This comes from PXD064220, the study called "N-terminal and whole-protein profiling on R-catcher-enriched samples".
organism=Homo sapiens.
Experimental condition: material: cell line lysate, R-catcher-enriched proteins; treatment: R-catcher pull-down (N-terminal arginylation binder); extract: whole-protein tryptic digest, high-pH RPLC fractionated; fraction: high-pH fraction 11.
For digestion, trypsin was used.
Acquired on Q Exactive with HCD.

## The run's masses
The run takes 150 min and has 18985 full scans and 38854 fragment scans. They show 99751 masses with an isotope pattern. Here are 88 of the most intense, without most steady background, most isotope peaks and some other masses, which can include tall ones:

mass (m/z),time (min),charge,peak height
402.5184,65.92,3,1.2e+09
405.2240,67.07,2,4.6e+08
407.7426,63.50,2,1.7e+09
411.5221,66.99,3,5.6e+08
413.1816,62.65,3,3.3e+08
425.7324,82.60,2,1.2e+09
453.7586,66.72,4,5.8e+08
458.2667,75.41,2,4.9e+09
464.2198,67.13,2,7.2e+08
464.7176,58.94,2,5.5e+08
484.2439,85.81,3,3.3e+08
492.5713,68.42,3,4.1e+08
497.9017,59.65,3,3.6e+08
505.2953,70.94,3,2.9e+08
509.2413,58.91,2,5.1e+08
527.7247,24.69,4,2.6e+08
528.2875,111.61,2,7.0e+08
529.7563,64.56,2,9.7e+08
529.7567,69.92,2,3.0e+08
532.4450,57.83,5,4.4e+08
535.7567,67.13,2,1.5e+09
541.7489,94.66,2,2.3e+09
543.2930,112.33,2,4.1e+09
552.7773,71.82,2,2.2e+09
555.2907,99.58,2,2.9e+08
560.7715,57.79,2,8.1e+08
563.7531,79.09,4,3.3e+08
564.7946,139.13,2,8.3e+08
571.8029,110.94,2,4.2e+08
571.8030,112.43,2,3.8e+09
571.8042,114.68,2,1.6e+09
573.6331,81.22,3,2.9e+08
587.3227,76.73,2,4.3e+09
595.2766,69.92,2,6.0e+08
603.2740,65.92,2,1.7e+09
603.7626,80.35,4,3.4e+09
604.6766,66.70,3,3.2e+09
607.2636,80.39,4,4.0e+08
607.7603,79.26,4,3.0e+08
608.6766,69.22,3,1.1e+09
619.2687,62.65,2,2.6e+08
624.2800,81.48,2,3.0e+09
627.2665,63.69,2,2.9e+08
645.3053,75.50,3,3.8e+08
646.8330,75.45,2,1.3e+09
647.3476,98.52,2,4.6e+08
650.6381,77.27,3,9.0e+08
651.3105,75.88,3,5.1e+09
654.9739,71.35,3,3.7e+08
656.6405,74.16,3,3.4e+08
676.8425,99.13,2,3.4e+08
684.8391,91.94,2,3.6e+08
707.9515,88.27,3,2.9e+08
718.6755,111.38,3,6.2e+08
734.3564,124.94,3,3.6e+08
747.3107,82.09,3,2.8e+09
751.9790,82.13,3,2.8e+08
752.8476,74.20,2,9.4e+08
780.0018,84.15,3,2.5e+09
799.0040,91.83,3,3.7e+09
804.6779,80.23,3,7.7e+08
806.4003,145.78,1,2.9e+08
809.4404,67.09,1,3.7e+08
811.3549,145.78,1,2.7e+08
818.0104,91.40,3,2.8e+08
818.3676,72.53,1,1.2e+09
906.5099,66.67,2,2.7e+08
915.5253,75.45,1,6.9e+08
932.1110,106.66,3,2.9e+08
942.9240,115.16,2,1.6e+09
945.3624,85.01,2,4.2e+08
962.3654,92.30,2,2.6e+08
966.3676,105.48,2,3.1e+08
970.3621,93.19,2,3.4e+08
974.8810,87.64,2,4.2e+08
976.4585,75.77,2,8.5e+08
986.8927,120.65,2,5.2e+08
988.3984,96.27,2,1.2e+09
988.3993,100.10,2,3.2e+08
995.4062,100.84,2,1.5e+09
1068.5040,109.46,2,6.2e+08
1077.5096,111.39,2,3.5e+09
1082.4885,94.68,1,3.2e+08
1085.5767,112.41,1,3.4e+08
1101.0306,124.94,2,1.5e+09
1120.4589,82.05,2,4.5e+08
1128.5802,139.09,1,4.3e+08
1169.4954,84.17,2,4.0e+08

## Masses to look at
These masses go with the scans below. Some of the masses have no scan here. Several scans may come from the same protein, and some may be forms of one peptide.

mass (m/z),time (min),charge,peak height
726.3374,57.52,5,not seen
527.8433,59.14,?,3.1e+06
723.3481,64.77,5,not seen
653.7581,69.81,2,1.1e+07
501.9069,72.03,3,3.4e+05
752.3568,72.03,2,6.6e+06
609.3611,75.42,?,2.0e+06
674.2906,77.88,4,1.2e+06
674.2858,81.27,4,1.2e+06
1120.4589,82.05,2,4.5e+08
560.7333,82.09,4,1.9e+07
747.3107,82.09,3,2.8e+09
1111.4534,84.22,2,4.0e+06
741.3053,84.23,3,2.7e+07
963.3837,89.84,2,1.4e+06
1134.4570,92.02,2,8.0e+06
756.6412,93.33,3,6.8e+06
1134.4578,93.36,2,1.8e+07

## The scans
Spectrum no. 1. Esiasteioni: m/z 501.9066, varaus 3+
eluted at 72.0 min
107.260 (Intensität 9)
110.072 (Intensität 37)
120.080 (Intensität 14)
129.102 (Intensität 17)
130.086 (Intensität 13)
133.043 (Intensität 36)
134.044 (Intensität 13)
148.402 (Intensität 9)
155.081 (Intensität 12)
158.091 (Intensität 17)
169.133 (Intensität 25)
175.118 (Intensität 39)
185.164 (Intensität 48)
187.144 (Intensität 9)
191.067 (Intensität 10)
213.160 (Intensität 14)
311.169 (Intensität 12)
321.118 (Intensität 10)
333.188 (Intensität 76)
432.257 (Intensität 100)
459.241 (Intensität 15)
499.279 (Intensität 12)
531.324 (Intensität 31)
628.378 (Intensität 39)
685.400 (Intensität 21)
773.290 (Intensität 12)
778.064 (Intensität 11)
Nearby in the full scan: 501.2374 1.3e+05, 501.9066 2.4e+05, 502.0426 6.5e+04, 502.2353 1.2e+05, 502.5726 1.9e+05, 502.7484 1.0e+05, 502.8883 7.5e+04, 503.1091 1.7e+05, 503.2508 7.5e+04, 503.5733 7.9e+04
Peak assignments:
y1 175.12
y3 333.19
y4 432.26
y5 531.32
y6 628.38
y7 685.40
b2 213.16
y1-NH3 158.09
a2 185.16
GP internal 155.08
imm. C(cam) 133.04
Leading candidate: VIC(cam)DGC(cam)NGPVVGTR
Assignment confidence: secure, 99%
Source protein: Sequestosome-1 (SQSTM1, Q13501)

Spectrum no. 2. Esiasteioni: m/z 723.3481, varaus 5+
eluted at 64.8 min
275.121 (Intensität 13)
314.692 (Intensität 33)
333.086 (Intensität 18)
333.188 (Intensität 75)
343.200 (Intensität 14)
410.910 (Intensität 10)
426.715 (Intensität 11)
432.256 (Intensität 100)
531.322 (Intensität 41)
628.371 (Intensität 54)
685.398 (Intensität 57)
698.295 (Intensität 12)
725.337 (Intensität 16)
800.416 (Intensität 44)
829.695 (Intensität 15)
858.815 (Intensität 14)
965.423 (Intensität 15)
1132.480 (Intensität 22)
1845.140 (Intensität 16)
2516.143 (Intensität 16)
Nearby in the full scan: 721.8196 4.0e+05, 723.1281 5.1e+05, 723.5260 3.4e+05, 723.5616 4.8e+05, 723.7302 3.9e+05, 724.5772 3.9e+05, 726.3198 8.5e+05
Peak assignments:
y3 333.19
y4 432.26
y5 531.32
y6 628.37
y6++ 314.69
y7 685.40
y7++ 343.20
y8 800.42
C(cam)DG internal 333.09
Leading candidate: DHRPPC(cam)AQEAPRNMVHPNVIC(cam)DGC(cam)N(deam)GPVVGTR with an M+1 precursor
Assignment confidence: uncertain, 55%
Source protein: Sequestosome-1 (SQSTM1, Q13501), if the peptide is right

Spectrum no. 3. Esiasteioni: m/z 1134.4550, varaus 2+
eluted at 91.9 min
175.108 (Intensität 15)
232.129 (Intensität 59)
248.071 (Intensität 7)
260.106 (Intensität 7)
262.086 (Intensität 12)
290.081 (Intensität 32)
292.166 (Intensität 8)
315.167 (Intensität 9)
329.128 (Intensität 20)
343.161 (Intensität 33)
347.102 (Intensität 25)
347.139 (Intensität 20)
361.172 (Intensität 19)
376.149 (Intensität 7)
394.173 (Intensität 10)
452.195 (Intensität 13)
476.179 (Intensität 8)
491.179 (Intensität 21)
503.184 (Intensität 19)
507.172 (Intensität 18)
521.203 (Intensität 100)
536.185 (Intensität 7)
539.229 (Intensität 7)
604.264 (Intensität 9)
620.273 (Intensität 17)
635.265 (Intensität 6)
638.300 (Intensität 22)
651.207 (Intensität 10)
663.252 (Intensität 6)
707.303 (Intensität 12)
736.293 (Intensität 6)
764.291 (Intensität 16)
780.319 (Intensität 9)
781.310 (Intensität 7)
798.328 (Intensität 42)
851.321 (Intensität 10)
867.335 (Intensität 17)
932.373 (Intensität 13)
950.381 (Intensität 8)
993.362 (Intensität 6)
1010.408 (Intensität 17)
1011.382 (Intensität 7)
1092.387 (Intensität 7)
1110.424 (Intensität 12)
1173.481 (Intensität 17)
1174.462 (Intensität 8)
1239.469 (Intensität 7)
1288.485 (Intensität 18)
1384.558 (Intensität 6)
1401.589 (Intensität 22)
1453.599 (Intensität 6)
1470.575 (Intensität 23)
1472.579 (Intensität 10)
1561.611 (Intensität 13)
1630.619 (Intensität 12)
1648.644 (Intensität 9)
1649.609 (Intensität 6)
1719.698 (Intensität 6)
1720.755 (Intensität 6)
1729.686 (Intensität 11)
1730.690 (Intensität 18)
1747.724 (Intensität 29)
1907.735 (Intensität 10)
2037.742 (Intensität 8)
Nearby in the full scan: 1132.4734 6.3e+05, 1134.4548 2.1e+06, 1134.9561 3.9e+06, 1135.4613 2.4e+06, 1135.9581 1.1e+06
Peak assignments: no assignments
Leading candidate: not identified

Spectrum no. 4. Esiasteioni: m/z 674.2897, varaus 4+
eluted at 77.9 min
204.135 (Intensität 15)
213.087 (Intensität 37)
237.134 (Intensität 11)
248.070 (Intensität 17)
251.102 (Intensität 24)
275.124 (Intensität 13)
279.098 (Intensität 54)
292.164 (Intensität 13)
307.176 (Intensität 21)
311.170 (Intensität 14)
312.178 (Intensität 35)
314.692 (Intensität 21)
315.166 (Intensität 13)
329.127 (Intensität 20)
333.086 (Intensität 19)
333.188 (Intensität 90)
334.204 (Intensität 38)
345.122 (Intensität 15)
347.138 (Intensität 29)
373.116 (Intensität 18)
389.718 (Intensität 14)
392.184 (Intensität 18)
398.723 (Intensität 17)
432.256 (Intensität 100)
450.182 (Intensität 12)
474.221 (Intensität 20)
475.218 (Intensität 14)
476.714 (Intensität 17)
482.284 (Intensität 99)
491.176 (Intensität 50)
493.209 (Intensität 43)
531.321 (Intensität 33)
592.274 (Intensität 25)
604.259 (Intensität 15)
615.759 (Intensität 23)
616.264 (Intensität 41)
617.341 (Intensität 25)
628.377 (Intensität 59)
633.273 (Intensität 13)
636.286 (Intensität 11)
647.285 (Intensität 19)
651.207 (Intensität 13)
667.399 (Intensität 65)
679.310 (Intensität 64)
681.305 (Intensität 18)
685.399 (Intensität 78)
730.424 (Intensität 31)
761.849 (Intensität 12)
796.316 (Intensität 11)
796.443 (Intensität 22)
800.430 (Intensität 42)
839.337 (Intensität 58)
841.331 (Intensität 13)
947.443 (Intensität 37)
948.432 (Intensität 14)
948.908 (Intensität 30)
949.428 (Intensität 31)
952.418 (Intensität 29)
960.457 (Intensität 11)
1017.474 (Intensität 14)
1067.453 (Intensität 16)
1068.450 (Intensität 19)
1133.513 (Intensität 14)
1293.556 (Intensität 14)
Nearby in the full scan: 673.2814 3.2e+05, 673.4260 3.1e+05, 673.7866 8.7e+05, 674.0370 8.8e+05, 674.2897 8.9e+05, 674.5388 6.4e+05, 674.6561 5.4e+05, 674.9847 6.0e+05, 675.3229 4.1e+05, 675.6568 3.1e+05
Peak assignments:
y2 312.18
y4 482.28
y6 667.40
y6++ 334.20
y7 796.44
y7++ 398.72
y8 947.44
y8++ 474.22
y11 1293.56
y11++ 647.29
y16++ 948.91
b2 292.16
y7-H2O++ 389.72
EGK internal 315.17
C(cam)SV-H2O internal 329.13
C(cam)SV internal 347.14
C(cam)PD internal 373.12
YDL internal 392.18
PDYD internal 491.18
PDYDL internal 604.26
Leading candidate: YKC(cam)SVC(cam)PDYDLC(cam)SVC(triox)EGKGLHR
Assignment confidence: uncertain, 40%
Source protein: Sequestosome-1 (SQSTM1, Q13501), if the peptide is right

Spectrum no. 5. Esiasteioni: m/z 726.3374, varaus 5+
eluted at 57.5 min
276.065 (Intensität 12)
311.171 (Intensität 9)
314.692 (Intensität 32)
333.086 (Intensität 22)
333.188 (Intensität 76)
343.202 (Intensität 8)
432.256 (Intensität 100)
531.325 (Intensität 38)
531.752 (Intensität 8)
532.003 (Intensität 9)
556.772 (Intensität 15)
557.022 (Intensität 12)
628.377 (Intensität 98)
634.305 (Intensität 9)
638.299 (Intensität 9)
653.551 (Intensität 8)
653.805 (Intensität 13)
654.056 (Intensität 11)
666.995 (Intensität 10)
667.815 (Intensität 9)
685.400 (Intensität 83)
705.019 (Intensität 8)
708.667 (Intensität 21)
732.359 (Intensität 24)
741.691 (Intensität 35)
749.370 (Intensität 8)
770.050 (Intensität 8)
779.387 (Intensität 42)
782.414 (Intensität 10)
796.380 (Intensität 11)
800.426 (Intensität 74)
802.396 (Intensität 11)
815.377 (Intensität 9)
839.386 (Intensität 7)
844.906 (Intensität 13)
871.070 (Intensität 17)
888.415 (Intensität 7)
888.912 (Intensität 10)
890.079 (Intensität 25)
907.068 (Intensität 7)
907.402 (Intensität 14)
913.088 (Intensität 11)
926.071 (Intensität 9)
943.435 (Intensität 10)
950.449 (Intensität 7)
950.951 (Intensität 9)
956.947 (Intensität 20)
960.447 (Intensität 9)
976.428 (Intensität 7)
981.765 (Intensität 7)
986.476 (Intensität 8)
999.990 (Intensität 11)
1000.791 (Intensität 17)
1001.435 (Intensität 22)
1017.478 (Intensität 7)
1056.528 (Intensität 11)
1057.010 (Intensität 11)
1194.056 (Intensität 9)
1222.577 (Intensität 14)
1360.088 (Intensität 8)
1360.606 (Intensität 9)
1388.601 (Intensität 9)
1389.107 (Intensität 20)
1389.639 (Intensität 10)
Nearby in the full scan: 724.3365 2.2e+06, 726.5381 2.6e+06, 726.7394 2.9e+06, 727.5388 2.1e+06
Relative to scan 1, this peptide measures about 2123.95 Da heavier. Shared peaks include that scan's y3, y4, y5, y6 and y7.
Peak assignments:
y3 333.19
y4 432.26
y5 531.33
y6 628.38
y6++ 314.69
y7 685.40
y7++ 343.20
y8 800.43
y9 960.45
y10 1017.48
b15++ 888.42
b16++ 956.95
b16+++ 638.30
b18+++ 708.67
b19+++ 741.69
b20+++ 779.39
b22+++ 871.07
b23+++ 890.08
b25+++ 981.77
y8-H2O 782.41
y9-NH3 943.44
y13-NH3 1388.60
y25-NH3++ 1389.11
C(cam)D internal 276.07
PNV internal 311.17
C(cam)DG internal 333.09
b15++ isotope 888.91
Leading candidate: DHRPPC(cam)AQEAPRNM(ox)VHPNVIC(cam)DGC(cam)N(deam)GPVVGTR
Assignment confidence: favoured, 80%
Source protein: Sequestosome-1 (SQSTM1, Q13501), if the peptide is right

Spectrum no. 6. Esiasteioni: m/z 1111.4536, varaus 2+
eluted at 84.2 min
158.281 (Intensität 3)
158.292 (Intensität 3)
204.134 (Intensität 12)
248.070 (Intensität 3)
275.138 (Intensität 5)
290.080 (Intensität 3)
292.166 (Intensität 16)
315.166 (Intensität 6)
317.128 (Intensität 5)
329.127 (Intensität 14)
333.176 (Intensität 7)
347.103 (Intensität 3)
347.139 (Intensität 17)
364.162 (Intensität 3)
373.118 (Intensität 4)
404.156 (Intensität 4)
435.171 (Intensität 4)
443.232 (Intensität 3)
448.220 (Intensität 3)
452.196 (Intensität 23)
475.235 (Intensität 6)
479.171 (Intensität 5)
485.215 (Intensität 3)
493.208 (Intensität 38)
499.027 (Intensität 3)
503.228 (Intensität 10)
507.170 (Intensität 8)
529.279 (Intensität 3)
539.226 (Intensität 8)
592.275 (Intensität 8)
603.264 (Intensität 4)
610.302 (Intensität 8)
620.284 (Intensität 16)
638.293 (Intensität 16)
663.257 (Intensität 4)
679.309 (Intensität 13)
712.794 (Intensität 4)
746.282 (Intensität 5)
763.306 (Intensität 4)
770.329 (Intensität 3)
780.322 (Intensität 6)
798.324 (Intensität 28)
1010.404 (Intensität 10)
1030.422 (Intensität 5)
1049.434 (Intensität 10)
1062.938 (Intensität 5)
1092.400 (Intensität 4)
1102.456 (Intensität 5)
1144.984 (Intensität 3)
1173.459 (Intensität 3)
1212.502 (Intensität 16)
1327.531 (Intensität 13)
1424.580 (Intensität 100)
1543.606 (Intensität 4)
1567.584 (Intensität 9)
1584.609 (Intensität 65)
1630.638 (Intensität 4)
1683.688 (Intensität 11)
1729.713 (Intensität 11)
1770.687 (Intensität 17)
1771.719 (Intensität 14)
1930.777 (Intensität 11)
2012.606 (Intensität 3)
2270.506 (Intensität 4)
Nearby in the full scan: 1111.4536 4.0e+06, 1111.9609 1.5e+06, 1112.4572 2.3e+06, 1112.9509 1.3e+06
Peak assignments:
y2 204.13
y3 333.18
y4 493.21
y5 592.28
y6 679.31
y9 1049.43
y10 1212.50
y11 1327.53
y12 1424.58
y12++ 712.79
y13 1584.61
y14 1683.69
y15 1770.69
b2 292.17
b3 452.20
b4 539.23
b5 638.29
b6 798.32
b8 1010.40
b9 1173.46
b12 1543.61
b13 1630.64
b14 1729.71
y3-H2O 315.17
y13-NH3 1567.58
b2-NH3 275.14
b3-NH3 435.17
b5-H2O 620.28
b6-H2O 780.32
b12-H2O++ 763.31
a5 610.30
a6 770.33
precursor-H2O++ 1102.46
C(cam)S internal 248.07
C(cam)E internal 290.08
C(cam)SV-H2O internal 329.13
C(cam)EG internal 347.10
C(cam)SV internal 347.14
C(cam)PD internal 373.12
KC(cam)SV internal 475.24
C(cam)SVC(cam) internal 507.17
PDYD(-h2o)LC(cam) internal 746.28
Leading candidate: YKC(cam)SVC(cam)PDYD(-h2o)LC(cam)SVC(cam)EGK
Assignment confidence: probable, 85%
Source protein: Sequestosome-1 (SQSTM1, Q13501)

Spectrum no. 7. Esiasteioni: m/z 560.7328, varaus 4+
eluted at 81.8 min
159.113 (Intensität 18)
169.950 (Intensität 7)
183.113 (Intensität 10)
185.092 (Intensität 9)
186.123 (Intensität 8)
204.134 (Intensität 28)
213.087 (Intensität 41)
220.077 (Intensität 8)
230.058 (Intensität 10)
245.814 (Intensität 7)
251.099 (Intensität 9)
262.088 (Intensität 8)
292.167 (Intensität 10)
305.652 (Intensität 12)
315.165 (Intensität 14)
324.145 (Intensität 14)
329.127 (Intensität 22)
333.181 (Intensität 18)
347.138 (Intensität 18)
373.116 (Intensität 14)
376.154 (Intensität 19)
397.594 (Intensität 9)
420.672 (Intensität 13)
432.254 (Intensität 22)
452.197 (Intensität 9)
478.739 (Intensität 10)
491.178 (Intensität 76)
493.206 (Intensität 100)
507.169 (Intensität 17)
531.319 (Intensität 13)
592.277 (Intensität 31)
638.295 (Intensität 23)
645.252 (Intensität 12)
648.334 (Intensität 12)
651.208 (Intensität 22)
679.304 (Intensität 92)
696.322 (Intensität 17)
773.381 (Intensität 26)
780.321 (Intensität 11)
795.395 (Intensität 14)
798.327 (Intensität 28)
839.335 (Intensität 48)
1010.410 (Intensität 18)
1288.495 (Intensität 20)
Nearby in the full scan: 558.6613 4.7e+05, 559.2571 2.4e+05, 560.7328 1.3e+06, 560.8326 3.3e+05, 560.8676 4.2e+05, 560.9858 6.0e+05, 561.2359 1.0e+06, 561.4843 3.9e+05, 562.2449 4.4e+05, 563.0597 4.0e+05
Relative to scan 6, the neutral mass is about 18.01 Da heavier. Recurring here: that scan's b5, b6, b8, y2, y3, y4, y5 and y6.
Peak assignments:
y2 204.13
y3 333.18
y4 493.21
y5 592.28
y6 679.30
y7 839.34
b2 292.17
b3 452.20
b5 638.30
b6 798.33
b8 1010.41
b10 1288.50
y2-H2O 186.12
y3-H2O 315.17
b6-H2O 780.32
PD-CO internal 185.09
PD internal 213.09
C(cam)SV-H2O internal 329.13
C(cam)SV internal 347.14
C(cam)PD internal 373.12
PDYD internal 491.18
C(cam)SVC(cam) internal 507.17
Leading candidate: YKC(cam)SVC(cam)PDYDLC(cam)SVC(cam)EGK
Assignment confidence: secure, 99%
Source protein: Sequestosome-1 (SQSTM1, Q13501)

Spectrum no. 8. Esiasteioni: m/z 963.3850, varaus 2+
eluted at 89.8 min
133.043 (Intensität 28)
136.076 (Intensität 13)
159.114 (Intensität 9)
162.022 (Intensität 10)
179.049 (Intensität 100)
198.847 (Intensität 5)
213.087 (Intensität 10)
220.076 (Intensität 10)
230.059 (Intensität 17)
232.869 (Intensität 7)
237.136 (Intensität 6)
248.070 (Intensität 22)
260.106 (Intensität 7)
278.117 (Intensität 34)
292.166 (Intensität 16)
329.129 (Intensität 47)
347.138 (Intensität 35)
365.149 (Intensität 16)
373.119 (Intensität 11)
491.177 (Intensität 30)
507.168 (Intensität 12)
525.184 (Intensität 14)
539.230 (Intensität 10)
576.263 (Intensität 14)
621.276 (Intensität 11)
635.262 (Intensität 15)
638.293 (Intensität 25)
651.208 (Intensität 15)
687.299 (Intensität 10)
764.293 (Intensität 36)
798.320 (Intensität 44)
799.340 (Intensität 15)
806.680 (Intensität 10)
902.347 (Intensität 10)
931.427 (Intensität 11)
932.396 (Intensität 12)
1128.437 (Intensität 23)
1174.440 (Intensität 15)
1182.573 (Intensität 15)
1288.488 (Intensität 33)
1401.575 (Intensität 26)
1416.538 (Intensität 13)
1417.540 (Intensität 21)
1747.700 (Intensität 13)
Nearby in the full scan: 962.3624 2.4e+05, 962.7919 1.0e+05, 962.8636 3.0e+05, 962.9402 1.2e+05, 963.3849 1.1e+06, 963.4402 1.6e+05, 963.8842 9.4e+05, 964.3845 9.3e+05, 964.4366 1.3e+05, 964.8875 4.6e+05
Relative to scan 7, the neutral mass is about 314.15 Da lighter. The peaks in common include that scan's b2, b5, b6 and b10. Moved by the same mass: that scan's y6 to 365.15 (y3 here), y7 to 525.18 (y4 here).
Peak assignments:
y1 179.05
y2 278.12
y3 365.15
y4 525.18
y9 1128.44
b2 292.17
b4 539.23
b5 638.29
b6 798.32
b10 1288.49
b11 1401.58
b14 1747.70
y2-H2O 260.11
y3-H2O 347.14
y4-H2O 507.17
b5-NH3 621.28
PD internal 213.09
C(cam)S-CO internal 220.08
C(cam)S-H2O internal 230.06
C(cam)S internal 248.07
C(cam)PD internal 373.12
PDYD internal 491.18
PDYDLC(cam) internal 764.29
imm. C(cam) 133.04
imm. Y 136.08
Leading candidate: YKC(cam)SVC(cam)PDYDLC(cam)SVC(cam)
Assignment confidence: secure, 99%
Source protein: Sequestosome-1 (SQSTM1, Q13501)

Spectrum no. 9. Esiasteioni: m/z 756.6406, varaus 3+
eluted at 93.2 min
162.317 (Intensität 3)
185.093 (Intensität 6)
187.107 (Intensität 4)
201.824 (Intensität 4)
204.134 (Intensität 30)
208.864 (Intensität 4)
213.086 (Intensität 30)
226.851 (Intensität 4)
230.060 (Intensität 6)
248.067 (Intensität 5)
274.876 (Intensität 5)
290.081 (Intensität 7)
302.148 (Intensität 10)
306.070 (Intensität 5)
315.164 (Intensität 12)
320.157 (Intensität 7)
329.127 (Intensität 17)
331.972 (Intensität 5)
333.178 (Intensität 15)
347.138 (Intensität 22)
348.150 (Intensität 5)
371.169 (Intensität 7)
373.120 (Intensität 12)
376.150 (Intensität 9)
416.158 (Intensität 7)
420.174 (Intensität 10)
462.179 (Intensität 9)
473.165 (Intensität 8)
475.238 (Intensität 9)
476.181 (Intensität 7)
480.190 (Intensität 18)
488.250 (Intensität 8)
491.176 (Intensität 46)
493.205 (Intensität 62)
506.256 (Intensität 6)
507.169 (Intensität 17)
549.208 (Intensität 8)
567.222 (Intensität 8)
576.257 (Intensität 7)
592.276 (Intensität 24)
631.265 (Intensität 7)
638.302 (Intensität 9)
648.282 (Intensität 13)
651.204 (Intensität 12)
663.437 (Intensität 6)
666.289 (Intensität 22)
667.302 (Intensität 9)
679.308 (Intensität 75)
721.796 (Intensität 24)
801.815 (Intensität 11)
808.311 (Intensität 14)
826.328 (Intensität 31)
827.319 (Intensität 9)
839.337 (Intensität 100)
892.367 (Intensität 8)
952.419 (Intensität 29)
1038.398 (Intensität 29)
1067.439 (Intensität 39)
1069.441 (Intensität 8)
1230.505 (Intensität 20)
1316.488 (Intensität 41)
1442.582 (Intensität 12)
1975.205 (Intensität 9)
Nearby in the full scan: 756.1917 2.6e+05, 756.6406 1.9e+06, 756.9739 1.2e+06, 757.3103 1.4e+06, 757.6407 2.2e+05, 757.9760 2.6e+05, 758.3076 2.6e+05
Relative to scan 7, the neutral mass is about 28.00 Da heavier. Shared peaks include scan 7's y2, y3, y4, y5, y6 and y7. Shifted by that mass: scan 7's b2 to 320.16, b3 to 480.19, b5 to 666.29, b6 to 826.33, b8 to 1038.40.
Peak assignments:
y2 204.13
y3 333.18
y4 493.21
y5 592.28
y6 679.31
y7 839.34
y7++ 420.17
y8 952.42
y9 1067.44
y10 1230.51
y12 1442.58
y12++ 721.80
y13++ 801.82
b2 320.16
b3 480.19
b4 567.22
b5 666.29
b6 826.33
b8 1038.40
b10 1316.49
y2-NH3 187.11
y3-H2O 315.16
y4-NH3 476.18
b2-H2O 302.15
b3-H2O 462.18
b4-H2O 549.21
b5-H2O 648.28
b6-H2O 808.31
PD-CO internal 185.09
PD internal 213.09
C(cam)S-H2O internal 230.06
C(cam)S internal 248.07
C(cam)E internal 290.08
C(cam)SV-H2O internal 329.13
C(cam)SV internal 347.14
C(cam)PD internal 373.12
PDY internal 376.15
PDYD internal 491.18
C(cam)SVC(cam) internal 507.17
Leading candidate: (fo)-YKC(cam)SVC(cam)PDYDLC(cam)SVC(cam)EGK
Assignment confidence: probable, 85%
Source protein: Sequestosome-1 (SQSTM1, Q13501)

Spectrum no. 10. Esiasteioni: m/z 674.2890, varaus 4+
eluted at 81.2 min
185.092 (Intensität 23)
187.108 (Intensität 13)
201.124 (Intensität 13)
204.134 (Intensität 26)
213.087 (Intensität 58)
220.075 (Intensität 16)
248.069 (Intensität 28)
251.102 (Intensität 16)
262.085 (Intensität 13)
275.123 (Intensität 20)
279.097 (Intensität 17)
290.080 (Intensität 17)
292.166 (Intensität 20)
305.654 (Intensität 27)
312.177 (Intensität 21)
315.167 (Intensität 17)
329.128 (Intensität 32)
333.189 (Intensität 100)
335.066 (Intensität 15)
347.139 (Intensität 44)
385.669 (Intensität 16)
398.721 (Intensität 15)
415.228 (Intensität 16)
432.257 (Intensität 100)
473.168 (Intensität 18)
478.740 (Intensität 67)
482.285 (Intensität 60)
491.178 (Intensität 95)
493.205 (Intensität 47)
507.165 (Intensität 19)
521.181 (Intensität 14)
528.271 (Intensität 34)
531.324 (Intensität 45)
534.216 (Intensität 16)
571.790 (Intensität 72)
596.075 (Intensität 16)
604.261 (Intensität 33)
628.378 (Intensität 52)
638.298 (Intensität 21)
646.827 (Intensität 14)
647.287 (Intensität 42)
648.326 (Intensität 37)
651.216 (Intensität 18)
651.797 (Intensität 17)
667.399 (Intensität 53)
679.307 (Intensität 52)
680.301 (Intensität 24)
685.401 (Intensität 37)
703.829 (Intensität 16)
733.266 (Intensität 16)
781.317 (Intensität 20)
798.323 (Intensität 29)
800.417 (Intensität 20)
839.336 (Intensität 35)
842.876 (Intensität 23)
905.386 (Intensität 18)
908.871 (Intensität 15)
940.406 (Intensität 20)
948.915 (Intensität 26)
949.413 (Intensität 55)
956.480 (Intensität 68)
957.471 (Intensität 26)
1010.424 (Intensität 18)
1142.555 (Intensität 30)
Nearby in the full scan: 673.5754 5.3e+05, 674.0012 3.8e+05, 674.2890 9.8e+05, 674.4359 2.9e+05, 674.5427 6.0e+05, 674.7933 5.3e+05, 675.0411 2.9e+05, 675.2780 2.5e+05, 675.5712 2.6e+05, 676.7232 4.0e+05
Relative to scan 7, this peptide measures about 454.22 Da heavier. Recurring here: scan 7's b2, b5, b6 and b8.
Peak assignments:
y2 312.18
y4 482.29
y5+++ 204.13
y6 667.40
y7++ 398.72
y8 956.48
y8++ 478.74
y9++ 528.27
y10 1142.56
y10++ 571.79
y11++ 647.29
y12++ 703.83
y14++ 842.88
y16++ 948.92
b2 292.17
b5 638.30
b6 798.32
b8 1010.42
y16-NH3++ 940.41
EGK internal 315.17
C(cam)SV-H2O internal 329.13
C(cam)SV internal 347.14
PDYD internal 491.18
C(cam)SVC(cam) internal 507.17
PDYDL internal 604.26
y16++ isotope 949.41
Leading candidate: YKC(cam)SVC(cam)PDYDLC(triox)SVC(cam)EGKGLHR
Assignment confidence: probable, 90%
Source protein: Sequestosome-1 (SQSTM1, Q13501)

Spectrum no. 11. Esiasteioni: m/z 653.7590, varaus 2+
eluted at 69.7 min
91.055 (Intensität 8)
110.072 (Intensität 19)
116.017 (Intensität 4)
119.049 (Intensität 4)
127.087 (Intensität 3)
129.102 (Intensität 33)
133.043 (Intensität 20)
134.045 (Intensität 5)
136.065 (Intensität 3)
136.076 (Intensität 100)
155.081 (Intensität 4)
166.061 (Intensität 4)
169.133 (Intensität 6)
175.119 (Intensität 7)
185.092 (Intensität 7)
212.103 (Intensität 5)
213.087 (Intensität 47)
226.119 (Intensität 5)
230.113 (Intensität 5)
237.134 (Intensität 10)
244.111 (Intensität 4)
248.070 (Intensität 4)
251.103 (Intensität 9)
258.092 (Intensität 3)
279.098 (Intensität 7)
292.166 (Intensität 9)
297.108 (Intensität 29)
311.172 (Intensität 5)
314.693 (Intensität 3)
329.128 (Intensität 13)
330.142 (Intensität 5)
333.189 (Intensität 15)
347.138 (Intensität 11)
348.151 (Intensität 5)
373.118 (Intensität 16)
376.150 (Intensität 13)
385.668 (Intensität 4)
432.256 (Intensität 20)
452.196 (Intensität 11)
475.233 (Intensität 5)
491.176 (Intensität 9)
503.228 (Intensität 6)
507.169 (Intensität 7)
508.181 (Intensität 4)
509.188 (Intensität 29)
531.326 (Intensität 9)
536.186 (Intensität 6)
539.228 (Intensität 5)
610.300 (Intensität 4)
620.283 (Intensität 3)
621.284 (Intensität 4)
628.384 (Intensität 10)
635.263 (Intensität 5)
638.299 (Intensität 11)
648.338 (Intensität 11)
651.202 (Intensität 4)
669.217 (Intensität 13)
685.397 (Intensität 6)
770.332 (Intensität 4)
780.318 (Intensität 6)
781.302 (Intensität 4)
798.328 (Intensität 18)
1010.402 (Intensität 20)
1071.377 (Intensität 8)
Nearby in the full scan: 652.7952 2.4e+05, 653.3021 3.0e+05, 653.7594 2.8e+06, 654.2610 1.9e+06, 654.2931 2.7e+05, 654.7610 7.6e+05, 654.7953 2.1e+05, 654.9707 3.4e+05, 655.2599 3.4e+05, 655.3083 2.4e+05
Relative to scan 8, this peptide measures about 619.25 Da lighter. The peaks in common include that scan's b2, b4, b5 and b6. Shifted by that mass: that scan's y9 to 509.19 (y4 here).
Peak assignments:
y1 134.05
y2 297.11
y4 509.19
y5 669.22
b2 292.17
b3 452.20
b4 539.23
b5 638.30
b6 798.33
b8 1010.40
y2-H2O 279.10
y4-H2O 491.18
y5-H2O 651.20
b5-H2O 620.28
b6-H2O 780.32
b6-NH3 781.30
a5 610.30
a6 770.33
PD-CO internal 185.09
PD internal 213.09
C(cam)S internal 248.07
C(cam)P internal 258.09
C(cam)SV-H2O internal 329.13
C(cam)SV internal 347.14
C(cam)PD internal 373.12
PDY internal 376.15
KC(cam)SV internal 475.23
C(cam)SVC(cam) internal 507.17
imm. C(cam) 133.04
imm. Y 136.08
Leading candidate: YKC(cam)SVC(cam)PDYD
Assignment confidence: secure, 99%
Source protein: Sequestosome-1 (SQSTM1, Q13501)

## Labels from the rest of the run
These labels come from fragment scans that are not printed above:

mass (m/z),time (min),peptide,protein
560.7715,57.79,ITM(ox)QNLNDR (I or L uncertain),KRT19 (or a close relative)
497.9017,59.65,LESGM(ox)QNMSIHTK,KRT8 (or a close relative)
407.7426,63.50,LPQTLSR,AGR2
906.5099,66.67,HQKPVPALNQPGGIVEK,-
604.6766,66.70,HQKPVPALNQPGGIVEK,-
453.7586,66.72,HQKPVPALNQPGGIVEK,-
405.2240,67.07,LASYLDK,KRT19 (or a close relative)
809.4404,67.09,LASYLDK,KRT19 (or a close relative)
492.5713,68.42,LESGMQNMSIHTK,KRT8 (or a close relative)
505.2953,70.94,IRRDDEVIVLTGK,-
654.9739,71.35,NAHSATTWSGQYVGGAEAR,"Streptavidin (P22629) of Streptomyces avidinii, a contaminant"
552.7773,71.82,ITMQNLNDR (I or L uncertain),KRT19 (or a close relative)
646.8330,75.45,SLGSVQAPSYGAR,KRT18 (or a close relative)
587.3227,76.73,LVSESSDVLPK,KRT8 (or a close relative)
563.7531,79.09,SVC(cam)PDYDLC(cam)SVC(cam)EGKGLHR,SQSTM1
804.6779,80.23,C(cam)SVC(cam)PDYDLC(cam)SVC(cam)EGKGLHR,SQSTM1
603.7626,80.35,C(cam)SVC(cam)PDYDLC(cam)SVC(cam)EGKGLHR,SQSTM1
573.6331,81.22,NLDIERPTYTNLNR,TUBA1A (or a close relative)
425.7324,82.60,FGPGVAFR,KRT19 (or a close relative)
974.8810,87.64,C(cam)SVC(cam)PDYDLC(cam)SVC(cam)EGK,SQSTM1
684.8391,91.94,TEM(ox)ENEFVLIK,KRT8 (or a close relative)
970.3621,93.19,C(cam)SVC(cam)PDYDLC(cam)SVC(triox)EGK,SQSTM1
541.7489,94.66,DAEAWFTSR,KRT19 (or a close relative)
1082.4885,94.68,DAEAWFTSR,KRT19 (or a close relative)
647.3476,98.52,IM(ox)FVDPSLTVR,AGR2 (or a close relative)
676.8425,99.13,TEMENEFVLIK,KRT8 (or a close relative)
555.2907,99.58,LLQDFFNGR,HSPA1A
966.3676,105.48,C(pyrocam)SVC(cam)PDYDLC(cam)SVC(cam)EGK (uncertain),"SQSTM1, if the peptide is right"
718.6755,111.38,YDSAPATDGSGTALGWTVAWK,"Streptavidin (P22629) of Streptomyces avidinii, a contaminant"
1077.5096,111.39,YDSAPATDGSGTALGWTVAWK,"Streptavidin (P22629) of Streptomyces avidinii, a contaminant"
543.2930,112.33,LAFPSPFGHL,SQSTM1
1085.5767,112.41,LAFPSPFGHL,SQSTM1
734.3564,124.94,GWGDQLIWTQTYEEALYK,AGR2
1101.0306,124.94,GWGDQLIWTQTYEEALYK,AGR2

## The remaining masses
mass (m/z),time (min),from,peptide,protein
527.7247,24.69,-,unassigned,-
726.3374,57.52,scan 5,DHRPPC(cam)AQEAPRNM(ox)VHPNVIC(cam)DGC(cam)N(deam)GPVVGTR (uncertain),"SQSTM1, if the peptide is right"
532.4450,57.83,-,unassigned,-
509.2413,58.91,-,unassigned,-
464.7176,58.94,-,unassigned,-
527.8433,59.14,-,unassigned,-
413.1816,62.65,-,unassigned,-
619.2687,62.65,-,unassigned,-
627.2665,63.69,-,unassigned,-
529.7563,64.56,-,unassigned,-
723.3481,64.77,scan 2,DHRPPC(cam)AQEAPRNMVHPNVIC(cam)DGC(cam)N(deam)GPVVGTR with an M+1 precursor (uncertain),"SQSTM1, if the peptide is right"
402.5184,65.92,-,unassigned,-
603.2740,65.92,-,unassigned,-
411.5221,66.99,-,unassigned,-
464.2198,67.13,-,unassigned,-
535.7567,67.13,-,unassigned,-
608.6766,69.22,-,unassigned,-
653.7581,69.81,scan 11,YKC(cam)SVC(cam)PDYD,SQSTM1
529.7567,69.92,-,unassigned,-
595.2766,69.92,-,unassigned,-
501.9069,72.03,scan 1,VIC(cam)DGC(cam)NGPVVGTR,SQSTM1
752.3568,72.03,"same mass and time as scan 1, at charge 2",VIC(cam)DGC(cam)NGPVVGTR,SQSTM1
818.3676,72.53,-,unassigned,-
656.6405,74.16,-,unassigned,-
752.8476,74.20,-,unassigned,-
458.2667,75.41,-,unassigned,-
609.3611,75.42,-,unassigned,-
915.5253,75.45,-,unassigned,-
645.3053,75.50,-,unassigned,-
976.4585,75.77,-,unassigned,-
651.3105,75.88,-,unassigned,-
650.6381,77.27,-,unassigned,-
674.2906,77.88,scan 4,YKC(cam)SVC(cam)PDYDLC(cam)SVC(triox)EGKGLHR (only a guess),"SQSTM1, if the peptide is right"
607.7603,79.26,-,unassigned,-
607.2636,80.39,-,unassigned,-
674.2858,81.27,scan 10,YKC(cam)SVC(cam)PDYDLC(triox)SVC(cam)EGKGLHR,SQSTM1
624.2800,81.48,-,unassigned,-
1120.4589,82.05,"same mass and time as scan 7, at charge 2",YKC(cam)SVC(cam)PDYDLC(cam)SVC(cam)EGK,SQSTM1
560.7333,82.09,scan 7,YKC(cam)SVC(cam)PDYDLC(cam)SVC(cam)EGK,SQSTM1
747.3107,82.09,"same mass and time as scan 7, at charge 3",YKC(cam)SVC(cam)PDYDLC(cam)SVC(cam)EGK,SQSTM1
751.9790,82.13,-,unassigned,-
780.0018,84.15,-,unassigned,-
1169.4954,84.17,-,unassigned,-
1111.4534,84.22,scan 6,YKC(cam)SVC(cam)PDYD(-h2o)LC(cam)SVC(cam)EGK,SQSTM1
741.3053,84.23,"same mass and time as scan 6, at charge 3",YKC(cam)SVC(cam)PDYD(-h2o)LC(cam)SVC(cam)EGK,SQSTM1
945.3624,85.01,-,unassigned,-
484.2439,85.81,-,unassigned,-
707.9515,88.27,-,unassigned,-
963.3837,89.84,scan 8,YKC(cam)SVC(cam)PDYDLC(cam)SVC(cam),SQSTM1
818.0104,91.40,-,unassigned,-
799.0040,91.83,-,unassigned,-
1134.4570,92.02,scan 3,unassigned,-
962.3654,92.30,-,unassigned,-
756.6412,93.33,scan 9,(fo)-YKC(cam)SVC(cam)PDYDLC(cam)SVC(cam)EGK,SQSTM1
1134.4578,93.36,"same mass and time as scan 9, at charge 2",(fo)-YKC(cam)SVC(cam)PDYDLC(cam)SVC(cam)EGK,SQSTM1
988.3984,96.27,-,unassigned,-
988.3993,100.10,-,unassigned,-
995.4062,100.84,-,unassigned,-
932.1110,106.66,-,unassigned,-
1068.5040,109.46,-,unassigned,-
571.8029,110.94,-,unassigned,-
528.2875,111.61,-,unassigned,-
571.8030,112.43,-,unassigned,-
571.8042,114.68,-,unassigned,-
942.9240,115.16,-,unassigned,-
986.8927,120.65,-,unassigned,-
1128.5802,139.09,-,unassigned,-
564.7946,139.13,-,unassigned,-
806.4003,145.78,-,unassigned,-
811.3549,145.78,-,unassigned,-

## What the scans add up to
- Scans 1, 6, 7, 8, 9, 10 and 11: 5 peptides of Sequestosome-1 (SQSTM1, Q13501). These scans cover residues 126-161 of its 440 residues. Scans 2, 4 and 5 may belong here too.